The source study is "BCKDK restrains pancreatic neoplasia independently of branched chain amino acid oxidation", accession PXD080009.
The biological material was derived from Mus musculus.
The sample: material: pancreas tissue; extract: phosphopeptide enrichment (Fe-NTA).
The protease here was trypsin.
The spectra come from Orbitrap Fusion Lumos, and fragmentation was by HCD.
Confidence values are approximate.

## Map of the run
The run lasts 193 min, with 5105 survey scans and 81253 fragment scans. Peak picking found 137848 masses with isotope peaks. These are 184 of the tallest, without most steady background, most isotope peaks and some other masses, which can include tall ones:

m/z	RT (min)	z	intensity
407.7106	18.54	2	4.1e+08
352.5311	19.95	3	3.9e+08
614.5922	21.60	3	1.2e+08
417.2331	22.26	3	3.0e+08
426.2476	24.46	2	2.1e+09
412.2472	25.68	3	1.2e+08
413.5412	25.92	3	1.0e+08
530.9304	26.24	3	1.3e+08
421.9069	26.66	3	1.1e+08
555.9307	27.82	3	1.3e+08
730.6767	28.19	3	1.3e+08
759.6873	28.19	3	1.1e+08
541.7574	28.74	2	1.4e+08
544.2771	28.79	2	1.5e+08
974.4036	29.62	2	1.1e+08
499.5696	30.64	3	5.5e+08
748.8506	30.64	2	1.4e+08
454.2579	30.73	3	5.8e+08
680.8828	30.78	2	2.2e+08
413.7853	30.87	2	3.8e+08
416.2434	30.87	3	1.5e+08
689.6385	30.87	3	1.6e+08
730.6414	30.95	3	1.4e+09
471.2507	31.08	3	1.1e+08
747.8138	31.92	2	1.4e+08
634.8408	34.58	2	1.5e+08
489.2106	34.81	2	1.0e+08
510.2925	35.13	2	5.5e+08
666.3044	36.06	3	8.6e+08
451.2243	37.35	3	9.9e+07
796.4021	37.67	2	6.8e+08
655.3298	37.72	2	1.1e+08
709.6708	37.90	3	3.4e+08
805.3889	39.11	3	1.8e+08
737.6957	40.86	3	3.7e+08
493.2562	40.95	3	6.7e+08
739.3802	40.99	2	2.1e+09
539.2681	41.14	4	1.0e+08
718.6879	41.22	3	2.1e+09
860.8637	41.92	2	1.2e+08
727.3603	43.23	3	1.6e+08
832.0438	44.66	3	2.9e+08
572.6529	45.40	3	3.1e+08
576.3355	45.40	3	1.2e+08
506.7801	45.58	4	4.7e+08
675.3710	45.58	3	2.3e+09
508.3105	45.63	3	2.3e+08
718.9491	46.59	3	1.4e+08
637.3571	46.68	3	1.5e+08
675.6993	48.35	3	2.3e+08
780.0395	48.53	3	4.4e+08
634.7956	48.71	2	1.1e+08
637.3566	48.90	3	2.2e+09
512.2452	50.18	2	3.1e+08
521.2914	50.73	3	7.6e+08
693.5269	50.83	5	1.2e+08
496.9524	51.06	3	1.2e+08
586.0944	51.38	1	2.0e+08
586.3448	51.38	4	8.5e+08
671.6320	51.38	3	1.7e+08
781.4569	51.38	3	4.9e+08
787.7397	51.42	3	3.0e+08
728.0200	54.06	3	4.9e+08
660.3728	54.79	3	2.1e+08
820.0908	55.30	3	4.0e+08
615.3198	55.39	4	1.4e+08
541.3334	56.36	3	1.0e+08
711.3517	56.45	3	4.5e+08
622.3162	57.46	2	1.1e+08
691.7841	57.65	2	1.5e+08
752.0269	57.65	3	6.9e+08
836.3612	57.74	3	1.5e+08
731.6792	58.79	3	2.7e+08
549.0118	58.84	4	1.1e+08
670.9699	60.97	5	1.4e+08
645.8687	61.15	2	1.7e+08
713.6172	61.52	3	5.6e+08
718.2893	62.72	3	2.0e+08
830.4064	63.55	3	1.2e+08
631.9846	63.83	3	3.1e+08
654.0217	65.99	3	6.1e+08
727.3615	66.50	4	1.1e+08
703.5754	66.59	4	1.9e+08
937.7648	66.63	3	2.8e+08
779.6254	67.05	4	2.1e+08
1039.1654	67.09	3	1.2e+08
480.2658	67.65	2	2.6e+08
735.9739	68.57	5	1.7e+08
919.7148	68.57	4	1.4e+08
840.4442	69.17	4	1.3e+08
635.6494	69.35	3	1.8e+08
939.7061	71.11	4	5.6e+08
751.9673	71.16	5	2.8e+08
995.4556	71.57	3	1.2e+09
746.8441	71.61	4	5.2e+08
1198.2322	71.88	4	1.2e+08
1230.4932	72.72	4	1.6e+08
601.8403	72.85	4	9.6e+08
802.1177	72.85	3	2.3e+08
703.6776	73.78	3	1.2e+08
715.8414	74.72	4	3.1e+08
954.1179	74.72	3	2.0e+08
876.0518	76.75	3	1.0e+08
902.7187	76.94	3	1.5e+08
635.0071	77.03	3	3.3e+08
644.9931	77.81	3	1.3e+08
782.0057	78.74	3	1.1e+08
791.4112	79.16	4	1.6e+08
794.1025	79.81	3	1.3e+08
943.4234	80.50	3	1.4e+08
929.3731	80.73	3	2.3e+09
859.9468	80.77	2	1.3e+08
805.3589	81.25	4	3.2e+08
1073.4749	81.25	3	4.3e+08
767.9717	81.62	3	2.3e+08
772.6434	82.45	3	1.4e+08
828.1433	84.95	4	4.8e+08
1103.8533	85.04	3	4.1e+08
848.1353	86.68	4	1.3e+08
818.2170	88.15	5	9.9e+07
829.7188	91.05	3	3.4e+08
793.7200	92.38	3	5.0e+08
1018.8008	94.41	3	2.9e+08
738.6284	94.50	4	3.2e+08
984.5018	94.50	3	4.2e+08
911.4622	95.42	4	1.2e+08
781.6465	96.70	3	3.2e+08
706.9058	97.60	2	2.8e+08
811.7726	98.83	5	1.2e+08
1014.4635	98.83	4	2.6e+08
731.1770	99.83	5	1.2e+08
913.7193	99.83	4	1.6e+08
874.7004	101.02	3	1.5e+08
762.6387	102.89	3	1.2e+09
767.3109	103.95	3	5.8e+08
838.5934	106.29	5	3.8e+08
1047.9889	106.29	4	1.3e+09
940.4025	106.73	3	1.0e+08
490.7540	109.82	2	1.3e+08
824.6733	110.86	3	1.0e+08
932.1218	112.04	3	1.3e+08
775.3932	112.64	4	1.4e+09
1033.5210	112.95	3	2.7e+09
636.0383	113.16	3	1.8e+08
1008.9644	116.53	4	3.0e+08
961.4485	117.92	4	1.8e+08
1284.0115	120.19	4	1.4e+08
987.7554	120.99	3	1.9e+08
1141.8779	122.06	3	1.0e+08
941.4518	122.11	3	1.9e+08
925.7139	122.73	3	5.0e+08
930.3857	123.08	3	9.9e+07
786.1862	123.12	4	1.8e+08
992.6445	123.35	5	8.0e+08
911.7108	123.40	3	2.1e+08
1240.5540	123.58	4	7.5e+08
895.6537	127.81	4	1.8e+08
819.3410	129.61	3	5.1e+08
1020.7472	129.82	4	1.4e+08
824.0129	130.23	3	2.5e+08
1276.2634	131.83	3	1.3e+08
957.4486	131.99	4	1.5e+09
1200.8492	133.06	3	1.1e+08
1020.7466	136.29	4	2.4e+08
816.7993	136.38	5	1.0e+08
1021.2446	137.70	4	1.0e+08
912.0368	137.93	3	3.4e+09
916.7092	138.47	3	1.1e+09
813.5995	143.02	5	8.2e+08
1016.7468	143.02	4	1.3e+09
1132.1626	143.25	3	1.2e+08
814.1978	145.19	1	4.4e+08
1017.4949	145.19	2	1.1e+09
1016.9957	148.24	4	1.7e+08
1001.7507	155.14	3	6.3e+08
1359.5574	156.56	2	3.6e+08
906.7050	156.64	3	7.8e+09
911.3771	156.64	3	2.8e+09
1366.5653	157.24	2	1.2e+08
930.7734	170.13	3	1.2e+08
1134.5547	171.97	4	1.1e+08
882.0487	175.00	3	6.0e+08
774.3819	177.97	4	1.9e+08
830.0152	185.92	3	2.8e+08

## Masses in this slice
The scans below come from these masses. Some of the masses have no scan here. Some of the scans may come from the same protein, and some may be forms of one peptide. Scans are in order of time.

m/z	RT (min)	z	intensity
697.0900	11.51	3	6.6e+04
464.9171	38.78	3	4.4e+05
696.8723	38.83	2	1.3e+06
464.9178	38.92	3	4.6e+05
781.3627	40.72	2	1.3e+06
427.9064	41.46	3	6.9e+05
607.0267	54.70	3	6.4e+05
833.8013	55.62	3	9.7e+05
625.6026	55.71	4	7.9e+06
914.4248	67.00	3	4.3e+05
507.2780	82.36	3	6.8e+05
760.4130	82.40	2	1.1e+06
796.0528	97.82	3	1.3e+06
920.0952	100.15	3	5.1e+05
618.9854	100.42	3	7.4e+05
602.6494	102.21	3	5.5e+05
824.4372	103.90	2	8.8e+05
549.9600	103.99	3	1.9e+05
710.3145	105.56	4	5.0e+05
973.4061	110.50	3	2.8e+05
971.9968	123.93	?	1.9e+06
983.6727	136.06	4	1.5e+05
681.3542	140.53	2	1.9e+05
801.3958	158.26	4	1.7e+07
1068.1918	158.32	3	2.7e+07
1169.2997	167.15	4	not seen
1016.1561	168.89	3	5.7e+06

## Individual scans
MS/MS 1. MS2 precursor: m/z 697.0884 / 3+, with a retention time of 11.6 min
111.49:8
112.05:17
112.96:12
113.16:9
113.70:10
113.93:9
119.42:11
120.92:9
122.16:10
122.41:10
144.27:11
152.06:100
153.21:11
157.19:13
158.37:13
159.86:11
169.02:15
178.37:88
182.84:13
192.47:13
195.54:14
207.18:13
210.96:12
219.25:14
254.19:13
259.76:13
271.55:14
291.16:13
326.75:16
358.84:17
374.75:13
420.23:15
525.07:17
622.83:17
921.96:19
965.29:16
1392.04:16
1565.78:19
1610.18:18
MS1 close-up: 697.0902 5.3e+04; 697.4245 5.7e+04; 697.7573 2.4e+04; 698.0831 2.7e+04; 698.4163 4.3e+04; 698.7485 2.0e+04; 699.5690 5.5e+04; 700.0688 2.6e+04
Candidates, best first: unknown

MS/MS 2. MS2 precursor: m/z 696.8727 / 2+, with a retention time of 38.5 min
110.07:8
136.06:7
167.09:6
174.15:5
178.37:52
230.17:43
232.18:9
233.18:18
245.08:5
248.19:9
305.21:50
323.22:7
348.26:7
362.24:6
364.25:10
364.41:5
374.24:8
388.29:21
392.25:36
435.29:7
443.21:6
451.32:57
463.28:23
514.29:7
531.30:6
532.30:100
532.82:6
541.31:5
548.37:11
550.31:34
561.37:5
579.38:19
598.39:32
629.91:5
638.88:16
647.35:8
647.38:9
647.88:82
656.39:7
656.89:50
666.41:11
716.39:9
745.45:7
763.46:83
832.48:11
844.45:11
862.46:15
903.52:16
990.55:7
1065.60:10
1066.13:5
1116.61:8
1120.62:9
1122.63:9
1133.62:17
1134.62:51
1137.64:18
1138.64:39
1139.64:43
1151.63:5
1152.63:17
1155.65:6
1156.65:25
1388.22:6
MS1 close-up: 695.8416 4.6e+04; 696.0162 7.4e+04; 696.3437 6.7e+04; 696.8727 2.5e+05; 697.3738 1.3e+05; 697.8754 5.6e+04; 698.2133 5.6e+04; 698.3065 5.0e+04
Candidates, best first:
* (tmtpro)-SAS(ph)PSQK(tmtpro) | 98%
Source protein: RNA polymerase II elongation factor ELL (Ell, O08856)
Peaks accounted for: b3-H3PO4 532.30; y4 763.46; precursor-H3PO4(2+) 647.88; y1 451.32; cleaved tag 305.21; b1 392.25; b2 463.28; y2 579.38; y6-H3PO4 903.52; y5-H3PO4 832.48; b6-H3PO4 844.45; y3 666.41; a1 364.25; b5-H3PO4 716.39; a2 435.29; y4-H2O 745.45; y2-H2O 561.37

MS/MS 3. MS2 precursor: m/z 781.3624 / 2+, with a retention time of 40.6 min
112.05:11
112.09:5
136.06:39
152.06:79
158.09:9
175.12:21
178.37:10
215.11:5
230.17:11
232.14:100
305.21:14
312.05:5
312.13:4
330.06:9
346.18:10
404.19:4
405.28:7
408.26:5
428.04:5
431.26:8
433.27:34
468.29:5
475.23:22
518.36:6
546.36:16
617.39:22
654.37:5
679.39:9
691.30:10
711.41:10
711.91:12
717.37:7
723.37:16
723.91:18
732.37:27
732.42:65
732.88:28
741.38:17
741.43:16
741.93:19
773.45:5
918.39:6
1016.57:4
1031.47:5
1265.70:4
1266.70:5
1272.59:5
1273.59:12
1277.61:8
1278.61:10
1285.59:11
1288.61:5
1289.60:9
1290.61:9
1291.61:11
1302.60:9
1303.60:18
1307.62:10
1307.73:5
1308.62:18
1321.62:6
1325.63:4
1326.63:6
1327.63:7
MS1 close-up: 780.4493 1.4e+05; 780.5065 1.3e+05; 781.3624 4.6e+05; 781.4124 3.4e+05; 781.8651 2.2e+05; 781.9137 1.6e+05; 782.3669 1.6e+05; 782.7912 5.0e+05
Candidates, best first:
* (tmtpro)-QLASS(ph)SEAGDGR | 60%
* (tmtpro)-QLAS(ph)SSEAGDGR | 35%
Source protein: Protein HEG homolog 1 (Heg1, E9Q7X6)
Peaks accounted for (top candidate): y2 232.14; b1 433.27; precursor-H3PO4(2+) isotope 732.88; precursor-H3PO4(2+) 732.37; b3 617.39; y5 475.23; y1 175.12; b2 546.36; cleaved tag 305.21; y7 691.30; y1-NH3 158.09; a1 405.28; y10-H3PO4 918.39; a2 518.36; y11-H3PO4 1031.47; immonium R-NH3 112.09; y2-NH3 215.11; b5-H3PO4 773.45; y4 404.19

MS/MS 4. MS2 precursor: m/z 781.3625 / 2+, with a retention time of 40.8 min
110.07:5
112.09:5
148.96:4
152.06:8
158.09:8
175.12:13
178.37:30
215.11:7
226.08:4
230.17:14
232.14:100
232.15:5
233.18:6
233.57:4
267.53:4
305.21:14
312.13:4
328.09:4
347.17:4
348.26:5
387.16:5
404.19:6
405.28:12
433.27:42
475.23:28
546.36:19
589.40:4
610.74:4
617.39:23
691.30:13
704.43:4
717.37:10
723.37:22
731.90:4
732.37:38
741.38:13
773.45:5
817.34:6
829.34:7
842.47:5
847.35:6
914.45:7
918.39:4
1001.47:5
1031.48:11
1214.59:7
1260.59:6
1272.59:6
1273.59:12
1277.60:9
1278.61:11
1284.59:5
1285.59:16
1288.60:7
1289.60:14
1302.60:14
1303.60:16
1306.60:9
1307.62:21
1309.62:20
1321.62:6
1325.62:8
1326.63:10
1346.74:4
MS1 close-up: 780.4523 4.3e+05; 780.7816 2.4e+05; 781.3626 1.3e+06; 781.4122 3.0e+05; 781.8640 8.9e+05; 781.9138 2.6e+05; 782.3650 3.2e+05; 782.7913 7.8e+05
Candidates, best first:
* (tmtpro)-QLASS(ph)SEAGDGR | 95%
Source protein: Protein HEG homolog 1 (Heg1, E9Q7X6)
Peaks accounted for: y2 232.14; b1 433.27; precursor-H3PO4(2+) 732.37; y5 475.23; b3 617.39; b2 546.36; cleaved tag 305.21; y7 691.30; y1 175.12; a1 405.28; y11-H3PO4 1031.48; y1-NH3 158.09; y2-NH3 215.11; y9-H3PO4 847.35; y4 404.19; b5-H3PO4 773.45; y4-NH3 387.16; immonium R-NH3 112.09; b4 704.43; y10-H3PO4 918.39; a3 589.40; y3 347.17

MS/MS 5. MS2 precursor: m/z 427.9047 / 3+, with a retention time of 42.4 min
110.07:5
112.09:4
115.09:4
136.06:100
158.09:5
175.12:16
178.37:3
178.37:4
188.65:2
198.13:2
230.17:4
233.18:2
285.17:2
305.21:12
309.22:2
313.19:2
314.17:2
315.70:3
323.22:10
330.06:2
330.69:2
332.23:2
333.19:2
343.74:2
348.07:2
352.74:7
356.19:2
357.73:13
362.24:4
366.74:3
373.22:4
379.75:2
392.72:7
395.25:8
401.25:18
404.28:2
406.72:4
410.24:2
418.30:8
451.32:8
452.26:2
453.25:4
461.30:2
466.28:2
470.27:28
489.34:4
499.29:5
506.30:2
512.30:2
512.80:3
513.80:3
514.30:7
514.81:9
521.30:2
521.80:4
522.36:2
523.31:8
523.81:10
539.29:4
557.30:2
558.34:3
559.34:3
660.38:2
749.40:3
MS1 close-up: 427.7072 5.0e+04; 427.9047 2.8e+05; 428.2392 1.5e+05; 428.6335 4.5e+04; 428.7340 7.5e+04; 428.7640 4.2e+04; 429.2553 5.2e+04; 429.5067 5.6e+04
Candidates, best first:
* (tmtpro)-LARS(ph)PPTR | 99%
Source protein: Protein cordon-bleu (Cobl, Q5NBX1)
Peaks accounted for: y4 470.27; y1 175.12; b4-H3PO4(2+) 357.73; cleaved tag 305.21; b3(2+) 323.22; b1 418.30; precursor-H3PO4(3+) 395.25; y1-NH3 158.09; immonium R-NH3 112.09; y3 373.22; b2 489.34; y5-H3PO4 539.29; b4(2+) 406.72; y4-NH3 453.25; y3-NH3 356.19; y4-H2O 452.26

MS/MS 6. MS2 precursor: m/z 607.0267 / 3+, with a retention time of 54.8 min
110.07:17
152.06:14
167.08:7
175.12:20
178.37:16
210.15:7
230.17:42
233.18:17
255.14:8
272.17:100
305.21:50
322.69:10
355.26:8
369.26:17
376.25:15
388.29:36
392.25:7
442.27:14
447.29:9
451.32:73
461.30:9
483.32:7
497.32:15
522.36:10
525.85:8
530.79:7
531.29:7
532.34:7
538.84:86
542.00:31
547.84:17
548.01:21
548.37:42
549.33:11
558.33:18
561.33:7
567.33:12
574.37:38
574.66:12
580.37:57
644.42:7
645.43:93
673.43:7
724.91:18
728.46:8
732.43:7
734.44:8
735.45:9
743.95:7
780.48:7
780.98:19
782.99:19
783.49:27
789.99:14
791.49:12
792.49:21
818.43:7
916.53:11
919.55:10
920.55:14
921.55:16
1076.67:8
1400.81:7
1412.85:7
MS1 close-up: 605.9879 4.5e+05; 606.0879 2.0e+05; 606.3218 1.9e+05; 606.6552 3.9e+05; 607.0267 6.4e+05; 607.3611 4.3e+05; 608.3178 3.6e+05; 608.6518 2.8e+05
Candidates, best first:
* (tmtpro)-AANK(tmtpro)T(ph)PPK(tmtpro) | 99%
Source protein: Tubulin polymerization-promoting protein (Tppp, Q7TQD2)
Peaks accounted for: y3 645.43; b5-H3PO4(2+) 538.84; y1 451.32; cleaved tag 305.21; y2 548.37; precursor-H3PO4(3+) 574.37; b1 376.25; b4(2+) 497.32; b2 447.29; b5-H3PO4 1076.67; y4-H3PO4 728.46; y7-H3PO4(2+) 673.43; b3 561.33

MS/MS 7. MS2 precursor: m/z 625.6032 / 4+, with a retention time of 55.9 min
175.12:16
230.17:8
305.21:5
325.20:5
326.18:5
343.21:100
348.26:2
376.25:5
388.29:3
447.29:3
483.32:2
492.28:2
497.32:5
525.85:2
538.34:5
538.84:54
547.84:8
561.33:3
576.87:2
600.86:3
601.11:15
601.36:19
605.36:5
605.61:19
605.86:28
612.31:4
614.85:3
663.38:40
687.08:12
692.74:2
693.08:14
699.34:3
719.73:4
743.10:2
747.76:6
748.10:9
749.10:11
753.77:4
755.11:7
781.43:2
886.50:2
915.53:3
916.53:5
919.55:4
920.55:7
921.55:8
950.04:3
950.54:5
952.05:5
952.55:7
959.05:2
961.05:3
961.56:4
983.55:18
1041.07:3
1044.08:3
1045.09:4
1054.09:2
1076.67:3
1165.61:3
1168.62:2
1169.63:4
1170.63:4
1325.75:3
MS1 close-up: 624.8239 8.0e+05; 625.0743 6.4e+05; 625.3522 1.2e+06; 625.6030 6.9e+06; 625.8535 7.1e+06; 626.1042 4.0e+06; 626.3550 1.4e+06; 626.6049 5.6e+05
Against scan 6, the neutral mass is about 680.33 Da heavier. Recurring here: that scan's b1, b2, b3 and b4(2+). Moved by the same mass: that scan's y3 to 1325.75 (y10 here).
Candidates, best first:
* (tmtpro)-AANK(tmtpro)T(ph)PPK(tmtpro)SPGDPAR | 99%
Source protein: Tubulin polymerization-promoting protein (Tppp, Q7TQD2)
Peaks accounted for: y3 343.21; b5-H3PO4(2+) 538.84; y10(2+) 663.38; precursor-H3PO4(4+) isotope 601.36; y1 175.12; precursor-H3PO4(4+) 601.11; b1 376.25; y3-NH3 326.18; cleaved tag 305.21; b4(2+) 497.32; y3-H2O 325.20; y6 612.31; b12(3+) 719.73; b5-H3PO4 1076.67; y9(2+) 614.85; y7 699.34; y10 1325.75; b2 447.29; b3 561.33; int. PK(tmtpro)SPGD 886.50; a1 348.26

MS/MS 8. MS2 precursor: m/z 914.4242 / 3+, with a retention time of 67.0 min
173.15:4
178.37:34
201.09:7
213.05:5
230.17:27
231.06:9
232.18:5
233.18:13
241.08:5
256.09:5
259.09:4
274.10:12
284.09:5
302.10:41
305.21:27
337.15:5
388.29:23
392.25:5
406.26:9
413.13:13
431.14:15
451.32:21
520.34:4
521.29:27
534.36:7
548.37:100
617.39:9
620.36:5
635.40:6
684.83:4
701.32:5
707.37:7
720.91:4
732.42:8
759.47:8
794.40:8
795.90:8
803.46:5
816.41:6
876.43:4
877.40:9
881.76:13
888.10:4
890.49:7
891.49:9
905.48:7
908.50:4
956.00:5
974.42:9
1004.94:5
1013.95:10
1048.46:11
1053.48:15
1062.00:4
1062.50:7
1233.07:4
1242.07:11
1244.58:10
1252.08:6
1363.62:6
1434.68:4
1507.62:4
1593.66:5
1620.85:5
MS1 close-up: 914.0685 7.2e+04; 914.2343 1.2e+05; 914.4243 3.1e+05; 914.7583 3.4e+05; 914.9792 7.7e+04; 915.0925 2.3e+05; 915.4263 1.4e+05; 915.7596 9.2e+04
Candidates, best first:
* (tmtpro)-TDWSSGDASRPSSDSADS(ph)PK(tmtpro) | 85%
* (tmtpro)-TDWSSGDASRPSSDS(ph)ADSPK(tmtpro) | 5%
Source protein: Rho guanine nucleotide exchange factor 12 (Arhgef12, Q8R4H2)
Peaks accounted for (top candidate): y2 548.37; cleaved tag 305.21; b2 521.29; y1 451.32; b7 1053.48; precursor-H3PO4(3+) 881.76; int. DAS 274.10; b18-H3PO4(2+) 1048.46; b17(2+) 1013.95; b14(2+) 877.40; b1 406.26; y3-H3PO4 617.39; b4 794.40; y4-H3PO4 732.42; y13-H3PO4(2+) 795.90; y6-H3PO4 890.49; y18-H3PO4(2+) isotope 1062.50; b3 707.37; b17-H2O(2+) 1004.94; int. DAS-H2O 256.09; y5-H3PO4 803.46; y18-H3PO4(2+) 1062.00

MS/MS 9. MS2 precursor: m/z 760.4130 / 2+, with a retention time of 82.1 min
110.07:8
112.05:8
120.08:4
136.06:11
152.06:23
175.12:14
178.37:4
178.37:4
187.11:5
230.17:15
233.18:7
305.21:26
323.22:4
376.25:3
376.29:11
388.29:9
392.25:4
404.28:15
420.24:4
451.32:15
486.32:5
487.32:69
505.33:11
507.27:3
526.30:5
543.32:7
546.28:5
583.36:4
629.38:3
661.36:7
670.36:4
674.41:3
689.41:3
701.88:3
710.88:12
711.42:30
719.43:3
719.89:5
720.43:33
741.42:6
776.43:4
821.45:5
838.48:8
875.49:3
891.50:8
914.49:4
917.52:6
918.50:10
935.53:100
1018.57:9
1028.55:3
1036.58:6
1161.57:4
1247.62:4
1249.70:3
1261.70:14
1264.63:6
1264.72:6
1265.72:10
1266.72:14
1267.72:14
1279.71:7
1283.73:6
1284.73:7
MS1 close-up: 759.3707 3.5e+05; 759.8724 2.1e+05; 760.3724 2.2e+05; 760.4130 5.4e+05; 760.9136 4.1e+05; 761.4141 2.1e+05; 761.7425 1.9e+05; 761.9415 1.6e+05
Candidates, best first:
* (tmtpro)-VT(ph)PPPTPLGTR | 99%
Source protein: Pyridoxal-dependent decarboxylase domain-containing protein 1 (Pdxdc1, Q99K01)
Peaks accounted for: y9 935.53; b2-H3PO4 487.32; precursor-H3PO4(2+) 711.42; cleaved tag 305.21; b1 404.28; y1 175.12; a1 376.29; y9-NH3 918.50; y10-H3PO4 1018.57; y8 838.48; y5 543.32; y9-H2O 917.52; y7 741.42; y5-NH3 526.30; y8-NH3 821.45

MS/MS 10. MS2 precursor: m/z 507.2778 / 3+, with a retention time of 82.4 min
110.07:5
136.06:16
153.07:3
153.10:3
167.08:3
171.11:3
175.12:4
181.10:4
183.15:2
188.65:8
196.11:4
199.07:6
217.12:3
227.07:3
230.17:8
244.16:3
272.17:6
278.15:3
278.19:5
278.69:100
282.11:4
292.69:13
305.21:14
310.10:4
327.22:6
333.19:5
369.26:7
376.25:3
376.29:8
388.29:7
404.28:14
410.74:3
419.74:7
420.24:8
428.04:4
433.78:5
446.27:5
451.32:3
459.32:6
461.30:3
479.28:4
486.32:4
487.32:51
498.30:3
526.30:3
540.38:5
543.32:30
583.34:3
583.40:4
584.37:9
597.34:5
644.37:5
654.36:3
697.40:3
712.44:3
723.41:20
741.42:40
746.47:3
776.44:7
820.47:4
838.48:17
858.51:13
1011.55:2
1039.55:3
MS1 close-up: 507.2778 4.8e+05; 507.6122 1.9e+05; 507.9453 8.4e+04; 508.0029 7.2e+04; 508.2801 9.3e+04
Same neutral mass as scan 9, in a different charge state and at about the same time. Recurring here: scan 9's b1, y1, y5, y7 and y8.
Candidates, best first:
* (tmtpro)-VT(ph)PPPTPLGTR | 99%
Source protein: Pyridoxal-dependent decarboxylase domain-containing protein 1 (Pdxdc1, Q99K01)
Peaks accounted for: b2-H3PO4 487.32; y7 741.42; y5 543.32; y7-H2O 723.41; y8 838.48; b1 404.28; cleaved tag 305.21; b3-H3PO4 584.37; a1 376.29; y8(2+) 419.74; y5(2+) 272.17; y4 446.27; y6 644.37; y3 333.19; y1 175.12; y8-H2O 820.47; y5-NH3 526.30; a3 654.36; int. LG 171.11; y8-H2O(2+) 410.74

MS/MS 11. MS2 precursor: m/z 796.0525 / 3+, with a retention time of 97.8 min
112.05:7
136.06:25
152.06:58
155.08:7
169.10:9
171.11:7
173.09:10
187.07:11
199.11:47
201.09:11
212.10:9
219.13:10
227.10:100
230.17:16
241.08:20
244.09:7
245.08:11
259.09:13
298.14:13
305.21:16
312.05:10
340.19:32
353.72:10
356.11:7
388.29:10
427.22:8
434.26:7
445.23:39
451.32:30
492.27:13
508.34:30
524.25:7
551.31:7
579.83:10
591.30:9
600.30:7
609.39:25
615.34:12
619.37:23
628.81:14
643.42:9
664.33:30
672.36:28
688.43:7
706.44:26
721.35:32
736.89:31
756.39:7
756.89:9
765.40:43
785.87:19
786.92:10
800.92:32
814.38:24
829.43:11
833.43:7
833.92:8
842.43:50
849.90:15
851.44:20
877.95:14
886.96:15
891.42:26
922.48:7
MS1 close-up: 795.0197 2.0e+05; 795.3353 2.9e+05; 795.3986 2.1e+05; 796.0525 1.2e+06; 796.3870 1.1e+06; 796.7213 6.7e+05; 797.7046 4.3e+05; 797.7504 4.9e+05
Candidates, best first:
* (tmtpro)-RLS(ph)LESEGANEGATAAPELS | 65%
* (tmtpro)-RLSLES(ph)EGANEGATAAPELS | 35%
Source protein: Tubulin polymerization-promoting protein (Tppp, Q7TQD2)
Peaks accounted for (top candidate): b12-H3PO4(2+) 765.40; y4 445.23; b10(2+) 721.35; b13-H3PO4(2+) 800.92; int. PEL 340.19; b11-H3PO4(2+) 736.89; b9(2+) 664.33; b10-H3PO4(2+) 672.36; b14-H2O(2+) 891.42; b12(2+) 814.38; b14-H3PO4(2+) 851.44; b11(2+) 785.87; cleaved tag 305.21; b13(2+) 849.90; b15-H3PO4(2+) 886.96; b8(2+) 628.81; b5(2+) 492.27; int. APE 298.14; b9-H3PO4(2+) 615.34; y2 219.13; b8-H3PO4(2+) 579.83; b3-H3PO4 643.42; b7-H2O(2+) 591.30; y4-H2O 427.22; b7(2+) 600.30; b16-H3PO4(2+) 922.48; b7-H3PO4(2+) 551.31

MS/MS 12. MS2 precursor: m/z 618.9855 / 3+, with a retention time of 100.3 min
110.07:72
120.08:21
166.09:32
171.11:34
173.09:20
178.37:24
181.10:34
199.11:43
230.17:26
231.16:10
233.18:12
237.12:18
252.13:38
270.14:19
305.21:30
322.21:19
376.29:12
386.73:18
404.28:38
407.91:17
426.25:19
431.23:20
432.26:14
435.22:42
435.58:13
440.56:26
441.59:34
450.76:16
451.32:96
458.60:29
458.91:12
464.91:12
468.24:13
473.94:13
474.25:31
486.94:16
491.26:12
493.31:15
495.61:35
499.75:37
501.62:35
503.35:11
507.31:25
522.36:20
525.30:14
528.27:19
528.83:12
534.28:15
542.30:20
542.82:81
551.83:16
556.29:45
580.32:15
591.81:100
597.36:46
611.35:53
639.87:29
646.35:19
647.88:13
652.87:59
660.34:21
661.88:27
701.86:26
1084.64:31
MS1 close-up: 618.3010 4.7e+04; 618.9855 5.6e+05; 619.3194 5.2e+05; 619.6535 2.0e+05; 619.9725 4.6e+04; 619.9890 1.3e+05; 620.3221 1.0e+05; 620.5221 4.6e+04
Candidates, best first:
* (tmtpro)-RLS(ph)EQLAHTPTAF | 99%
Source protein: Isoform 2 of Phosphatidylinositol 4-kinase beta (Pi4kb, Q8BKC8-2) (or a close relative)
Peaks accounted for: b7(2+) 591.81; b7-H3PO4(2+) 542.82; immonium H 110.07; b8-H3PO4(2+) 611.35; b6(2+) 556.29; y4 435.22; int. PTA-H2O 252.13; b5(2+) 499.75; y1 166.09; b7-H3PO4 1084.64; cleaved tag 305.21; b9-H3PO4(2+) 661.88; b9-H2O(2+) 701.86; b6-H3PO4(2+) 507.31; b8(2+) 660.34; immonium F 120.08; b3-H3PO4(2+) 322.21; int. PTA 270.14; b4-H3PO4(2+) 386.73; y2 237.12; b5-H3PO4(2+) 450.76; b1(2+) 231.16

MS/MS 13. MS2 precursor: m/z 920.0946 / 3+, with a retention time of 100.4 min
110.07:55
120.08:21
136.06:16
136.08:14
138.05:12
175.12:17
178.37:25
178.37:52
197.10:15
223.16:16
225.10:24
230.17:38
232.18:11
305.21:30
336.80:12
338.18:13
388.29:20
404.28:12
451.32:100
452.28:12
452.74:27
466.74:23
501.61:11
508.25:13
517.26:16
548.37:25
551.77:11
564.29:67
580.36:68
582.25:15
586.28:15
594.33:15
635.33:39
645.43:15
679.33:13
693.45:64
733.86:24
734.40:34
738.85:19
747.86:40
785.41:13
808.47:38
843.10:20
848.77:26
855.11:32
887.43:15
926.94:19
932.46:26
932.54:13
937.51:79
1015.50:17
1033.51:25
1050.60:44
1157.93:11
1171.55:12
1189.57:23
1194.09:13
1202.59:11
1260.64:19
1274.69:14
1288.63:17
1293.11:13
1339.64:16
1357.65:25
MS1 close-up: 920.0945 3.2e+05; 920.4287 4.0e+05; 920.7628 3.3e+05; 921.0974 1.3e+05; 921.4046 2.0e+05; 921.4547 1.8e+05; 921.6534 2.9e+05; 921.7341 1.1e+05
Candidates, best first:
* (tmtpro)-GSDAVS(ph)ETSS(ph)VSHIEDLEK(tmtpro) | 55%
* (tmtpro)-GSDAVS(ph)ETS(ph)SVSHIEDLEK(tmtpro) | 35%
Source protein: Pyridoxal-dependent decarboxylase domain-containing protein 1 (Pdxdc1, Q99K01)
Peaks accounted for (top candidate): y1 451.32; y5 937.51; y2 580.36; b3 564.29; y3 693.45; immonium H 110.07; y6 1050.60; b4 635.33; y4 808.47; b5 734.40; cleaved tag 305.21; b7-H3PO4 932.46; b8-H3PO4 1033.51; int. SH 225.10; precursor-H3PO4(3+) 887.43; y7(2+) 594.33; int. SH-CO 197.10; y8 1274.69; int. SHI 338.18

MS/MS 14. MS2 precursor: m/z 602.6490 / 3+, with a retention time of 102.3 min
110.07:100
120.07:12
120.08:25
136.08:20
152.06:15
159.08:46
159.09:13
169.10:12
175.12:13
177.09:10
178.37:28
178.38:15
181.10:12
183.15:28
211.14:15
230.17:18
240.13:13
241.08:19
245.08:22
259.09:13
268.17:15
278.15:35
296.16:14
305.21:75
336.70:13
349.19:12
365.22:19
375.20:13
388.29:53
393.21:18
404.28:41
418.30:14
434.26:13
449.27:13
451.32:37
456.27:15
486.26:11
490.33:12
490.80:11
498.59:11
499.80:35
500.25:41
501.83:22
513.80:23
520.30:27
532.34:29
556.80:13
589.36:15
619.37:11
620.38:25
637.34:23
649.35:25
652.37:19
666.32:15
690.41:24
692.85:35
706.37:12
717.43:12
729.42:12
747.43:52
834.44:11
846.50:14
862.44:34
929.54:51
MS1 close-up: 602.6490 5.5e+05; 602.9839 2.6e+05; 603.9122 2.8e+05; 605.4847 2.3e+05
Candidates, best first:
* (tmtpro)-VQGTGVT(ph)PPPTPLGT | 90%
* (tmtpro)-VQGTGVTPPPT(ph)PLGT | 5%
Source protein: Pyridoxal-dependent decarboxylase domain-containing protein 1 (Pdxdc1, Q99K01)
Peaks accounted for (top candidate): cleaved tag 305.21; b5 747.43; b7-H3PO4 929.54; y2-H2O 159.08; b1 404.28; int. PPT-H2O 278.15; b2 532.34; b4 690.41; int. PPPT 393.21; b3 589.36; int. PLG 268.17; b6 846.50; int. PPT 296.16; b5-H2O 729.42; y1 120.07; y2 177.09

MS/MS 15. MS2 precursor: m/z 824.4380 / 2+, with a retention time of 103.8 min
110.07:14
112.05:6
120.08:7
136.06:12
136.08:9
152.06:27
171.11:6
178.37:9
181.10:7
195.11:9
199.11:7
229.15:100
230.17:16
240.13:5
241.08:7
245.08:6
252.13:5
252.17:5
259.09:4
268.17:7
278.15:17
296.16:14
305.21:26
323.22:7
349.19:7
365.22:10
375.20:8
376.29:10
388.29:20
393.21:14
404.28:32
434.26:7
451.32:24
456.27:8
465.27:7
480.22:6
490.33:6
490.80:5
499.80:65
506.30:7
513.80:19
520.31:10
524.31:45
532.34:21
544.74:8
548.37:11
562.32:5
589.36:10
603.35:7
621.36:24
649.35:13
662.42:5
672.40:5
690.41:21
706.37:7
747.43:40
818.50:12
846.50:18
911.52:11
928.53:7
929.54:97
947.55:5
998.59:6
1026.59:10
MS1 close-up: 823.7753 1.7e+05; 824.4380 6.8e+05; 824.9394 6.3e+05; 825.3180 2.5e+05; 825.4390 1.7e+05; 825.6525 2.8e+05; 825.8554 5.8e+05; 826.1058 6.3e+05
Relative to scan 14, the neutral mass is about 158.06 Da lighter. Shared peaks include scan 14's b1, b2, b3, b4, b5 and b6.
Candidates, best first:
* (tmtpro)-VQGTGVT(ph)PPPTPL | 99%
Source protein: Pyridoxal-dependent decarboxylase domain-containing protein 1 (Pdxdc1, Q99K01)
Peaks accounted for: y2 229.15; b7-H3PO4 929.54; y5 524.31; b5 747.43; b1 404.28; cleaved tag 305.21; y6 621.36; b4 690.41; b2 532.34; b6 846.50; int. PPT-H2O 278.15; int. PPPT 393.21; int. PPT 296.16; a6 818.50; b3 589.36; b8-H3PO4 1026.59; a1 376.29; int. PP 195.11; int. PT-H2O 181.10; int. PT 199.11; y6-H2O 603.35; y5-H2O 506.30; int. PT-CO 171.11; a4 662.42; b4-H2O 672.40

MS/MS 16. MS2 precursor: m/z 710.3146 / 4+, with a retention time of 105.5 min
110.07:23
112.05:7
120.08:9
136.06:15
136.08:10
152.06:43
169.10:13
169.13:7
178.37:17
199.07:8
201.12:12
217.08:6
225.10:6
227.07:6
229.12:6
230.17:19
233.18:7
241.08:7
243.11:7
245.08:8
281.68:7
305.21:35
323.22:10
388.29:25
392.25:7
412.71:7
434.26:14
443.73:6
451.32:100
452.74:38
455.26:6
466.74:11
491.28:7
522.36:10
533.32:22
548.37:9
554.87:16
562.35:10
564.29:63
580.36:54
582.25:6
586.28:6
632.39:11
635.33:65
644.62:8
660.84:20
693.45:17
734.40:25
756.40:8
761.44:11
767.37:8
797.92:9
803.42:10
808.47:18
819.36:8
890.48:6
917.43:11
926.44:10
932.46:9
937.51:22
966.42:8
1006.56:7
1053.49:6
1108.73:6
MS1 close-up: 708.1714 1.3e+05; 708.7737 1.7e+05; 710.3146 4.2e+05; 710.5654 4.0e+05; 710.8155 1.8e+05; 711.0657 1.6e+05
Candidates, best first:
* (tmtpro)-GSDAVS(ph)ETS(ph)S(ph)VSHIEDLEK(tmtpro) | 20%
* (tmtpro)-GSDAVS(ph)ETSS(ph)VS(ph)HIEDLEK(tmtpro) | 20%
* (tmtpro)-GSDAVS(ph)ETS(ph)SVS(ph)HIEDLEK(tmtpro) | 20%
* (tmtpro)-GSDAVS(ph)ET(ph)SS(ph)VSHIEDLEK(tmtpro) | 10%
* something else | 30%
Source protein: Pyridoxal-dependent decarboxylase domain-containing protein 1 (Pdxdc1, Q99K01), if the peptide is right
Peaks accounted for (top candidate): y1 451.32; b4 635.33; b3 564.29; y2 580.36; cleaved tag 305.21; b5 734.40; immonium H 110.07; y5 937.51; y4 808.47; y3 693.45; int. DL-CO 201.12; b6-H3PO4 803.42; y2-H2O 562.35; b7-H3PO4 932.46; int. ED 245.08; y2-H2O(2+) 281.68; int. SH 225.10; int. DL 229.12; int. ED-H2O 227.07; int. ED-CO 217.08

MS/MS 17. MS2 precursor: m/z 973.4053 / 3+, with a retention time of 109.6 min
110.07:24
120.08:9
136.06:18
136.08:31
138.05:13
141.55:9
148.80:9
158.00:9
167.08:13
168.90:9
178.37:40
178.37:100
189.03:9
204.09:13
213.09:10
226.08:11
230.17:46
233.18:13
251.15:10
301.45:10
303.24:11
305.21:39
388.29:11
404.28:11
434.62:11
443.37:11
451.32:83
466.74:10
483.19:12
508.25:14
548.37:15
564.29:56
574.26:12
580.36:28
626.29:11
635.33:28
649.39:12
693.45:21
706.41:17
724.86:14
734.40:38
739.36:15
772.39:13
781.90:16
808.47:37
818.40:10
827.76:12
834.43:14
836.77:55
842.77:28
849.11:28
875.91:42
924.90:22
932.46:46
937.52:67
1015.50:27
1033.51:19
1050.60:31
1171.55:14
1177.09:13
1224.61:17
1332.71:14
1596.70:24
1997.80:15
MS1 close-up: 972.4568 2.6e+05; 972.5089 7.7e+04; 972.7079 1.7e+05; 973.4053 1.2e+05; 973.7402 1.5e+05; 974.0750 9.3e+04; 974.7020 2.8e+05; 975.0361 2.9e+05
Candidates, best first:
* (tmtpro)-GSDAVS(ph)ETS(ph)S(ph)VS(ph)HIEDLEK(tmtpro) | 85%
* something else | 15%
Source protein: Pyridoxal-dependent decarboxylase domain-containing protein 1 (Pdxdc1, Q99K01)
Peaks accounted for: y1 451.32; y5 937.52; b3 564.29; b7-H3PO4 932.46; cleaved tag 305.21; b5 734.40; y4 808.47; y6 1050.60; b4 635.33; y2 580.36; immonium H 110.07; y3 693.45; b8-H3PO4 1033.51; a5 706.41

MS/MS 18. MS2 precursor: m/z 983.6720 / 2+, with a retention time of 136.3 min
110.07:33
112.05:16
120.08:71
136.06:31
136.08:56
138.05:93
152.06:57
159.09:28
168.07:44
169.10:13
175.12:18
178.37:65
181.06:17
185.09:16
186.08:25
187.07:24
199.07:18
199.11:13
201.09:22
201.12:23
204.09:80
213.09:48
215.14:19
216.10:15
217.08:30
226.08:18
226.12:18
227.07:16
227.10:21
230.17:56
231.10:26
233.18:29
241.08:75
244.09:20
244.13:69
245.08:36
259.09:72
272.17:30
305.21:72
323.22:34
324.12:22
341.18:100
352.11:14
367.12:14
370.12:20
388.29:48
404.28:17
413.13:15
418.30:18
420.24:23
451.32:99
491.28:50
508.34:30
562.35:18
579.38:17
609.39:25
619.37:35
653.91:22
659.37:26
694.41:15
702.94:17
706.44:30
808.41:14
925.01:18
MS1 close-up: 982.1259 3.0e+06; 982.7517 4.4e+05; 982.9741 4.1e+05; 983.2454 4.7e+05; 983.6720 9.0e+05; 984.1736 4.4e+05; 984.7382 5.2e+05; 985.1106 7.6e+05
Candidates, best first: unknown

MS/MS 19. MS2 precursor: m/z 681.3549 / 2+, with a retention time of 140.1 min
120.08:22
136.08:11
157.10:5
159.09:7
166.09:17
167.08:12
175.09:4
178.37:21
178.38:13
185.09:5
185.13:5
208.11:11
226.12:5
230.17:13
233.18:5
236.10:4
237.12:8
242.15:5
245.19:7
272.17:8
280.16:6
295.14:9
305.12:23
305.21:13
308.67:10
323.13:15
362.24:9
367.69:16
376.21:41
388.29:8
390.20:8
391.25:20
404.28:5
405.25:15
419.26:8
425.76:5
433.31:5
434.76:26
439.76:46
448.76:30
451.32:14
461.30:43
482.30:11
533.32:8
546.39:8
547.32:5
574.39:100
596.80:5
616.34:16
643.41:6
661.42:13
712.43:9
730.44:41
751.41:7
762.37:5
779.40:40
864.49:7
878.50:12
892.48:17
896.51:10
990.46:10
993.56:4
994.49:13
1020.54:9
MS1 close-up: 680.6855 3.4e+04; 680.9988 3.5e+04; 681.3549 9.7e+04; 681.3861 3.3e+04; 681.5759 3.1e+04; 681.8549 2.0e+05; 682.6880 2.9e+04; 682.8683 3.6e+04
Candidates, best first:
* (tmtpro)-GVLSS(ph)PSLAF | 98%
Source protein: Nucleoporin NUP35 (Nup35, Q8R4R6)
Peaks accounted for: b3 574.39; b2 461.30; b5-H3PO4 730.44; immonium F 120.08; y1 166.09; cleaved tag 305.21; b4 661.42; b7-H2O 994.49; b1 362.24; y2 237.12; a3 546.39; b4-H2O 643.41; a2 433.31

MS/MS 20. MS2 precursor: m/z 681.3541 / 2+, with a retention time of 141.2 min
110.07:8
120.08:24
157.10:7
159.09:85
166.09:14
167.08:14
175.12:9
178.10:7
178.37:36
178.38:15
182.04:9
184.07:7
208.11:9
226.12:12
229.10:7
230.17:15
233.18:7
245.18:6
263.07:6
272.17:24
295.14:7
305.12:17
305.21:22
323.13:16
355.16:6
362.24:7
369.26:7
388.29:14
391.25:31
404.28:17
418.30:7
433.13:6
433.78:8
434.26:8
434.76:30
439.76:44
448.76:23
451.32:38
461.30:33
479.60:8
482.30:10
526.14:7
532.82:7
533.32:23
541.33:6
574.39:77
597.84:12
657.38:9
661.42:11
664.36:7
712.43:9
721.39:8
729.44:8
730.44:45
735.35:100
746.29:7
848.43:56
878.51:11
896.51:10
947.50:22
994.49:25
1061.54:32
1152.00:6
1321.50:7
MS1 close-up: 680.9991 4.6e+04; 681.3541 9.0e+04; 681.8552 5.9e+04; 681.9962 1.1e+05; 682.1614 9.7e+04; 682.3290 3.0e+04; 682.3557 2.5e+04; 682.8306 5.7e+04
Same precursor as scan 19. Shared peaks include scan 19's b1, b2, b3, b4 and y1.
Candidates, best first:
* (tmtpro)-GVLSS(ph)PSLAF | 98%
Source protein: Nucleoporin NUP35 (Nup35, Q8R4R6)
Peaks accounted for: b3 574.39; b5-H3PO4 730.44; b2 461.30; b7-H2O 994.49; immonium F 120.08; cleaved tag 305.21; y1 166.09; b4 661.42; b1 362.24

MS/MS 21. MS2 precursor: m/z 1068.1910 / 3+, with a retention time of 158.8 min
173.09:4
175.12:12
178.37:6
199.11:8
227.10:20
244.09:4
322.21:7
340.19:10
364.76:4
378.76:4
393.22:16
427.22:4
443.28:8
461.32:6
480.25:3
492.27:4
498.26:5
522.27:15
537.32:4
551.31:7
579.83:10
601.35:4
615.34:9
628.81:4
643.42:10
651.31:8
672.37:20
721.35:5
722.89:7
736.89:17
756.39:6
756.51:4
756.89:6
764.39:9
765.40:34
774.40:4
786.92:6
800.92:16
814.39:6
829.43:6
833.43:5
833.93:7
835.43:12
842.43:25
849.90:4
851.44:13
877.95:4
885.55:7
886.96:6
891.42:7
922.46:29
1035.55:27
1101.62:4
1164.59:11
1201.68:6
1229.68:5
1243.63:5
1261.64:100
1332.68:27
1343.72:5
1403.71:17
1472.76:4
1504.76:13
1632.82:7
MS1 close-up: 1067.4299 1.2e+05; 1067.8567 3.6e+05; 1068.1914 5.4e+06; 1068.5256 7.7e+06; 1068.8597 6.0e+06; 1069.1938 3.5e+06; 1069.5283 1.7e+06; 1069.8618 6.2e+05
Candidates, best first:
* (tmtpro)-RLS(ph)LESEGANEGATAAPELSALEEAFR | 99%
Source protein: Tubulin polymerization-promoting protein (Tppp, Q7TQD2)
Peaks accounted for: y11 1261.64; b12-H3PO4(2+) 765.40; y8 922.46; y9 1035.55; y12 1332.68; b10-H3PO4(2+) 672.37; int. PE 227.10; b11-H3PO4(2+) 736.89; y13 1403.71; y3 393.22; b13-H3PO4(2+) 800.92; y4 522.27; y14 1504.76; b14-H3PO4(2+) 851.44; y1 175.12; y7 835.43; y10 1164.59; int. PEL 340.19; b3-H3PO4 643.42; b8-H3PO4(2+) 579.83; y6 764.39; b9-H3PO4(2+) 615.34; y5 651.31; int. PE-CO 199.11; b5-H3PO4(2+) 443.28; b14-H2O(2+) 891.42; b7-H3PO4(2+) 551.31; b3-H3PO4(2+) 322.21; y16 1632.82; b5-H3PO4 885.55; b12(2+) 814.39; b1 461.32; b15-H3PO4(2+) 886.96; b9-H3PO4 1229.68; b10-H3PO4 1343.72; b10(2+) 721.35; y11-H2O 1243.63; int. PELSA 498.26; b7-H3PO4 1101.62; b4-H3PO4 756.51; b4-H3PO4(2+) 378.76; b13(2+) 849.90; b8(2+) 628.81; int. PELS 427.22; b5(2+) 492.27; b11-H3PO4 1472.76; int. NE 244.09; int. AT 173.09

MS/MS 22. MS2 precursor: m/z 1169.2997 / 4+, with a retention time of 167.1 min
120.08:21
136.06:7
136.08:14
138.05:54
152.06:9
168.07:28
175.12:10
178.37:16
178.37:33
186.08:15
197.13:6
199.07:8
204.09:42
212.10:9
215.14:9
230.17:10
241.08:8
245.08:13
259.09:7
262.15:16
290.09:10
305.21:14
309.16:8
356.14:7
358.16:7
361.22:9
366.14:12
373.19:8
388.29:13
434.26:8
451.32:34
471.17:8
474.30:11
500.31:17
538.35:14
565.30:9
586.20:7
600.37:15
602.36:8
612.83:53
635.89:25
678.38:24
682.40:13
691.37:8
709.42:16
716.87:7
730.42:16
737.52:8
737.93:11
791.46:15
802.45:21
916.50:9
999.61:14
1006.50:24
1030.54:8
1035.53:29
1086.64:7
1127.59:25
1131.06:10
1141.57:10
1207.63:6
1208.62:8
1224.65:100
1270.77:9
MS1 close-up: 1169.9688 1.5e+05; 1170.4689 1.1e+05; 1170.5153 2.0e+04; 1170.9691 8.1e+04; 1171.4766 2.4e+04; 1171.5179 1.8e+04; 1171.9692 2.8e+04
Candidates, best first:
* (tmtpro)-K(tmtpro)FDSIAFGESQS(ph)EDEQFENDLETDPPNWQQLVSR | 55%
* (tmtpro)-K(tmtpro)FDSIAFGES(ph)QSEDEQFENDLETDPPNWQQLVSR | 40%
Source protein: Rho guanine nucleotide exchange factor 12 (Arhgef12, Q8R4H2)
Peaks accounted for (top candidate): y10 1224.65; y10(2+) 612.83; b6(2+) 635.89; y9 1127.59; immonium F 120.08; b9(2+) 802.45; b3(2+) 500.31; b7(2+) 709.42; y6 730.42; y2 262.15; b5(2+) 600.37; cleaved tag 305.21; b3 999.61; int. ED 245.08; b8(2+) 737.93; y4 474.30; b15-H3PO4(2+) 1131.06; y1 175.12; y7 916.50; y3 361.22; int. PN 212.10; b6 1270.77; b1 737.52; int. PPN 309.16; y10-NH3 isotope 1208.62; y8 1030.54; y5 602.36; int. DLE 358.16; b4 1086.64; y10-NH3 1207.63

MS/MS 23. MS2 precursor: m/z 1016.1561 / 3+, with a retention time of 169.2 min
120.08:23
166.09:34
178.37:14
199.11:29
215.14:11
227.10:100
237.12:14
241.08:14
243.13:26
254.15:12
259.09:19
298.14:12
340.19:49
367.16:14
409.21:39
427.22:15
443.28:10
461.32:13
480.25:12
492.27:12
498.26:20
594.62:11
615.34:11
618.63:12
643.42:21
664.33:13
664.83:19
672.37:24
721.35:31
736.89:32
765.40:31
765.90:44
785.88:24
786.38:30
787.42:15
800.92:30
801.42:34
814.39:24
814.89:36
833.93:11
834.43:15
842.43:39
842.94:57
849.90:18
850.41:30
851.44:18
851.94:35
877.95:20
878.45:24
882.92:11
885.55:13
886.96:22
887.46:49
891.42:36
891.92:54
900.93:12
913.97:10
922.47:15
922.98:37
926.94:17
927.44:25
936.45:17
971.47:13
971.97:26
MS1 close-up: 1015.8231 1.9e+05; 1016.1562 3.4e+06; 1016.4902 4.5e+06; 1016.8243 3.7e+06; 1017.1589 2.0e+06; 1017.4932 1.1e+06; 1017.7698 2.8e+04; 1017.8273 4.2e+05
Compared with scan 21, the neutral mass is about 156.10 Da lighter. The peaks in common include that scan's b1, b5(2+), b10(2+), b12(2+) and b13(2+). Shifted by that mass: that scan's y3 to 237.12 (y2 here).
Candidates, best first:
* (tmtpro)-RLS(ph)LESEGANEGATAAPELSALEEAF | 98%
Source protein: Tubulin polymerization-promoting protein (Tppp, Q7TQD2)
Peaks accounted for: b14-H2O(2+) isotope 891.92; int. PEL 340.19; b12-H3PO4(2+) isotope 765.90; b14-H2O(2+) 891.42; b12(2+) isotope 814.89; b14-H3PO4(2+) isotope 851.94; y1 166.09; b13-H3PO4(2+) isotope 801.42; b11-H3PO4(2+) 736.89; b12-H3PO4(2+) 765.40; b10(2+) 721.35; b13-H3PO4(2+) 800.92; b13(2+) isotope 850.41; b11(2+) isotope 786.38; b16(2+) isotope 971.97; b15-NH3(2+) 927.44; b10-H3PO4(2+) 672.37; b11(2+) 785.88; b12(2+) 814.39; immonium F 120.08; b15-H3PO4(2+) 886.96; b3-H3PO4 643.42; int. PELSA 498.26; b9(2+) isotope 664.83; b13(2+) 849.90; b14-H3PO4(2+) 851.44; b15-H2O(2+) 926.94; b16-H3PO4(2+) 922.47; int. PELS 427.22; y2 237.12; b16(2+) 971.47; b5-H3PO4 885.55; b1 461.32; b9(2+) 664.33; b5(2+) 492.27; int. APE 298.14; b9-H3PO4(2+) 615.34; b5-H3PO4(2+) 443.28

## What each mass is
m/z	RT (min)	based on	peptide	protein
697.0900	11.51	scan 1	unknown	-
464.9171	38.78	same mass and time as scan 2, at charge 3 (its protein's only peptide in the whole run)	(tmtpro)-SAS(ph)PSQK(tmtpro)	Ell (rests on one peptide)
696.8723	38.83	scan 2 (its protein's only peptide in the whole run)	(tmtpro)-SAS(ph)PSQK(tmtpro)	Ell (rests on one peptide)
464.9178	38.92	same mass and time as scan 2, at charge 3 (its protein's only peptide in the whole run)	(tmtpro)-SAS(ph)PSQK(tmtpro)	Ell (rests on one peptide)
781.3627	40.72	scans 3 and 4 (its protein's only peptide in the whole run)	(tmtpro)-QLASS(ph)SEAGDGR	Heg1 (rests on one peptide)
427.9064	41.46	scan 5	(tmtpro)-LARS(ph)PPTR	Cobl
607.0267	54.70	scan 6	(tmtpro)-AANK(tmtpro)T(ph)PPK(tmtpro)	Tppp
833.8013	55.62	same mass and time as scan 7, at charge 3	(tmtpro)-AANK(tmtpro)T(ph)PPK(tmtpro)SPGDPAR	Tppp
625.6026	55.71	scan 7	(tmtpro)-AANK(tmtpro)T(ph)PPK(tmtpro)SPGDPAR	Tppp
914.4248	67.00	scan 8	(tmtpro)-TDWSSGDASRPSSDSADS(ph)PK(tmtpro) (site uncertain)	Arhgef12
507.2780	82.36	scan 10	(tmtpro)-VT(ph)PPPTPLGTR	Pdxdc1
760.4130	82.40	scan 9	(tmtpro)-VT(ph)PPPTPLGTR	Pdxdc1
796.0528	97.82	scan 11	(tmtpro)-RLS(ph)LESEGANEGATAAPELS (site uncertain)	Tppp
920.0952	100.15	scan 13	(tmtpro)-GSDAVS(ph)ETSS(ph)VSHIEDLEK(tmtpro) (site uncertain)	Pdxdc1
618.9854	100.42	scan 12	(tmtpro)-RLS(ph)EQLAHTPTAF	Pi4kb (or a close relative)
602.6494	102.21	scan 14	(tmtpro)-VQGTGVT(ph)PPPTPLGT (site uncertain)	Pdxdc1
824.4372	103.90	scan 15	(tmtpro)-VQGTGVT(ph)PPPTPL	Pdxdc1
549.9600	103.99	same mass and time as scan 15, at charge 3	(tmtpro)-VQGTGVT(ph)PPPTPL	Pdxdc1
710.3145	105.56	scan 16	(tmtpro)-GSDAVS(ph)ETS(ph)S(ph)VSHIEDLEK(tmtpro) (only a guess)	Pdxdc1, if the peptide is right
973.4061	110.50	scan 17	(tmtpro)-GSDAVS(ph)ETS(ph)S(ph)VS(ph)HIEDLEK(tmtpro)	Pdxdc1
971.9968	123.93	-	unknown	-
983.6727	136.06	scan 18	unknown	-
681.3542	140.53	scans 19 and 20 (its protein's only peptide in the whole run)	(tmtpro)-GVLSS(ph)PSLAF	Nup35 (rests on one peptide)
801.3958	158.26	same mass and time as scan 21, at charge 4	(tmtpro)-RLS(ph)LESEGANEGATAAPELSALEEAFR	Tppp
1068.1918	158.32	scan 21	(tmtpro)-RLS(ph)LESEGANEGATAAPELSALEEAFR	Tppp
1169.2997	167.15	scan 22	(tmtpro)-K(tmtpro)FDSIAFGESQS(ph)EDEQFENDLETDPPNWQQLVSR (site uncertain)	Arhgef12
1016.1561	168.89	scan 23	(tmtpro)-RLS(ph)LESEGANEGATAAPELSALEEAF	Tppp

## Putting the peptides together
- Scans 6, 7, 11, 21 and 23: 5 peptides of Tubulin polymerization-promoting protein (Tppp, Q7TQD2). These scans cover residues 11-25 and 29-55 of its 218 residues.
- Scans 8 and 22: 2 peptides of Rho guanine nucleotide exchange factor 12 (Arhgef12, Q8R4H2). These scans cover residues 292-311 and 742-775 of its 1543 residues.
- Scans 9, 10, 13, 14, 15 and 17: 4 peptides of Pyridoxal-dependent decarboxylase domain-containing protein 1 (Pdxdc1, Q99K01). These scans cover residues 681-696 and 713-731 of its 787 residues. Scan 16 may belong here too.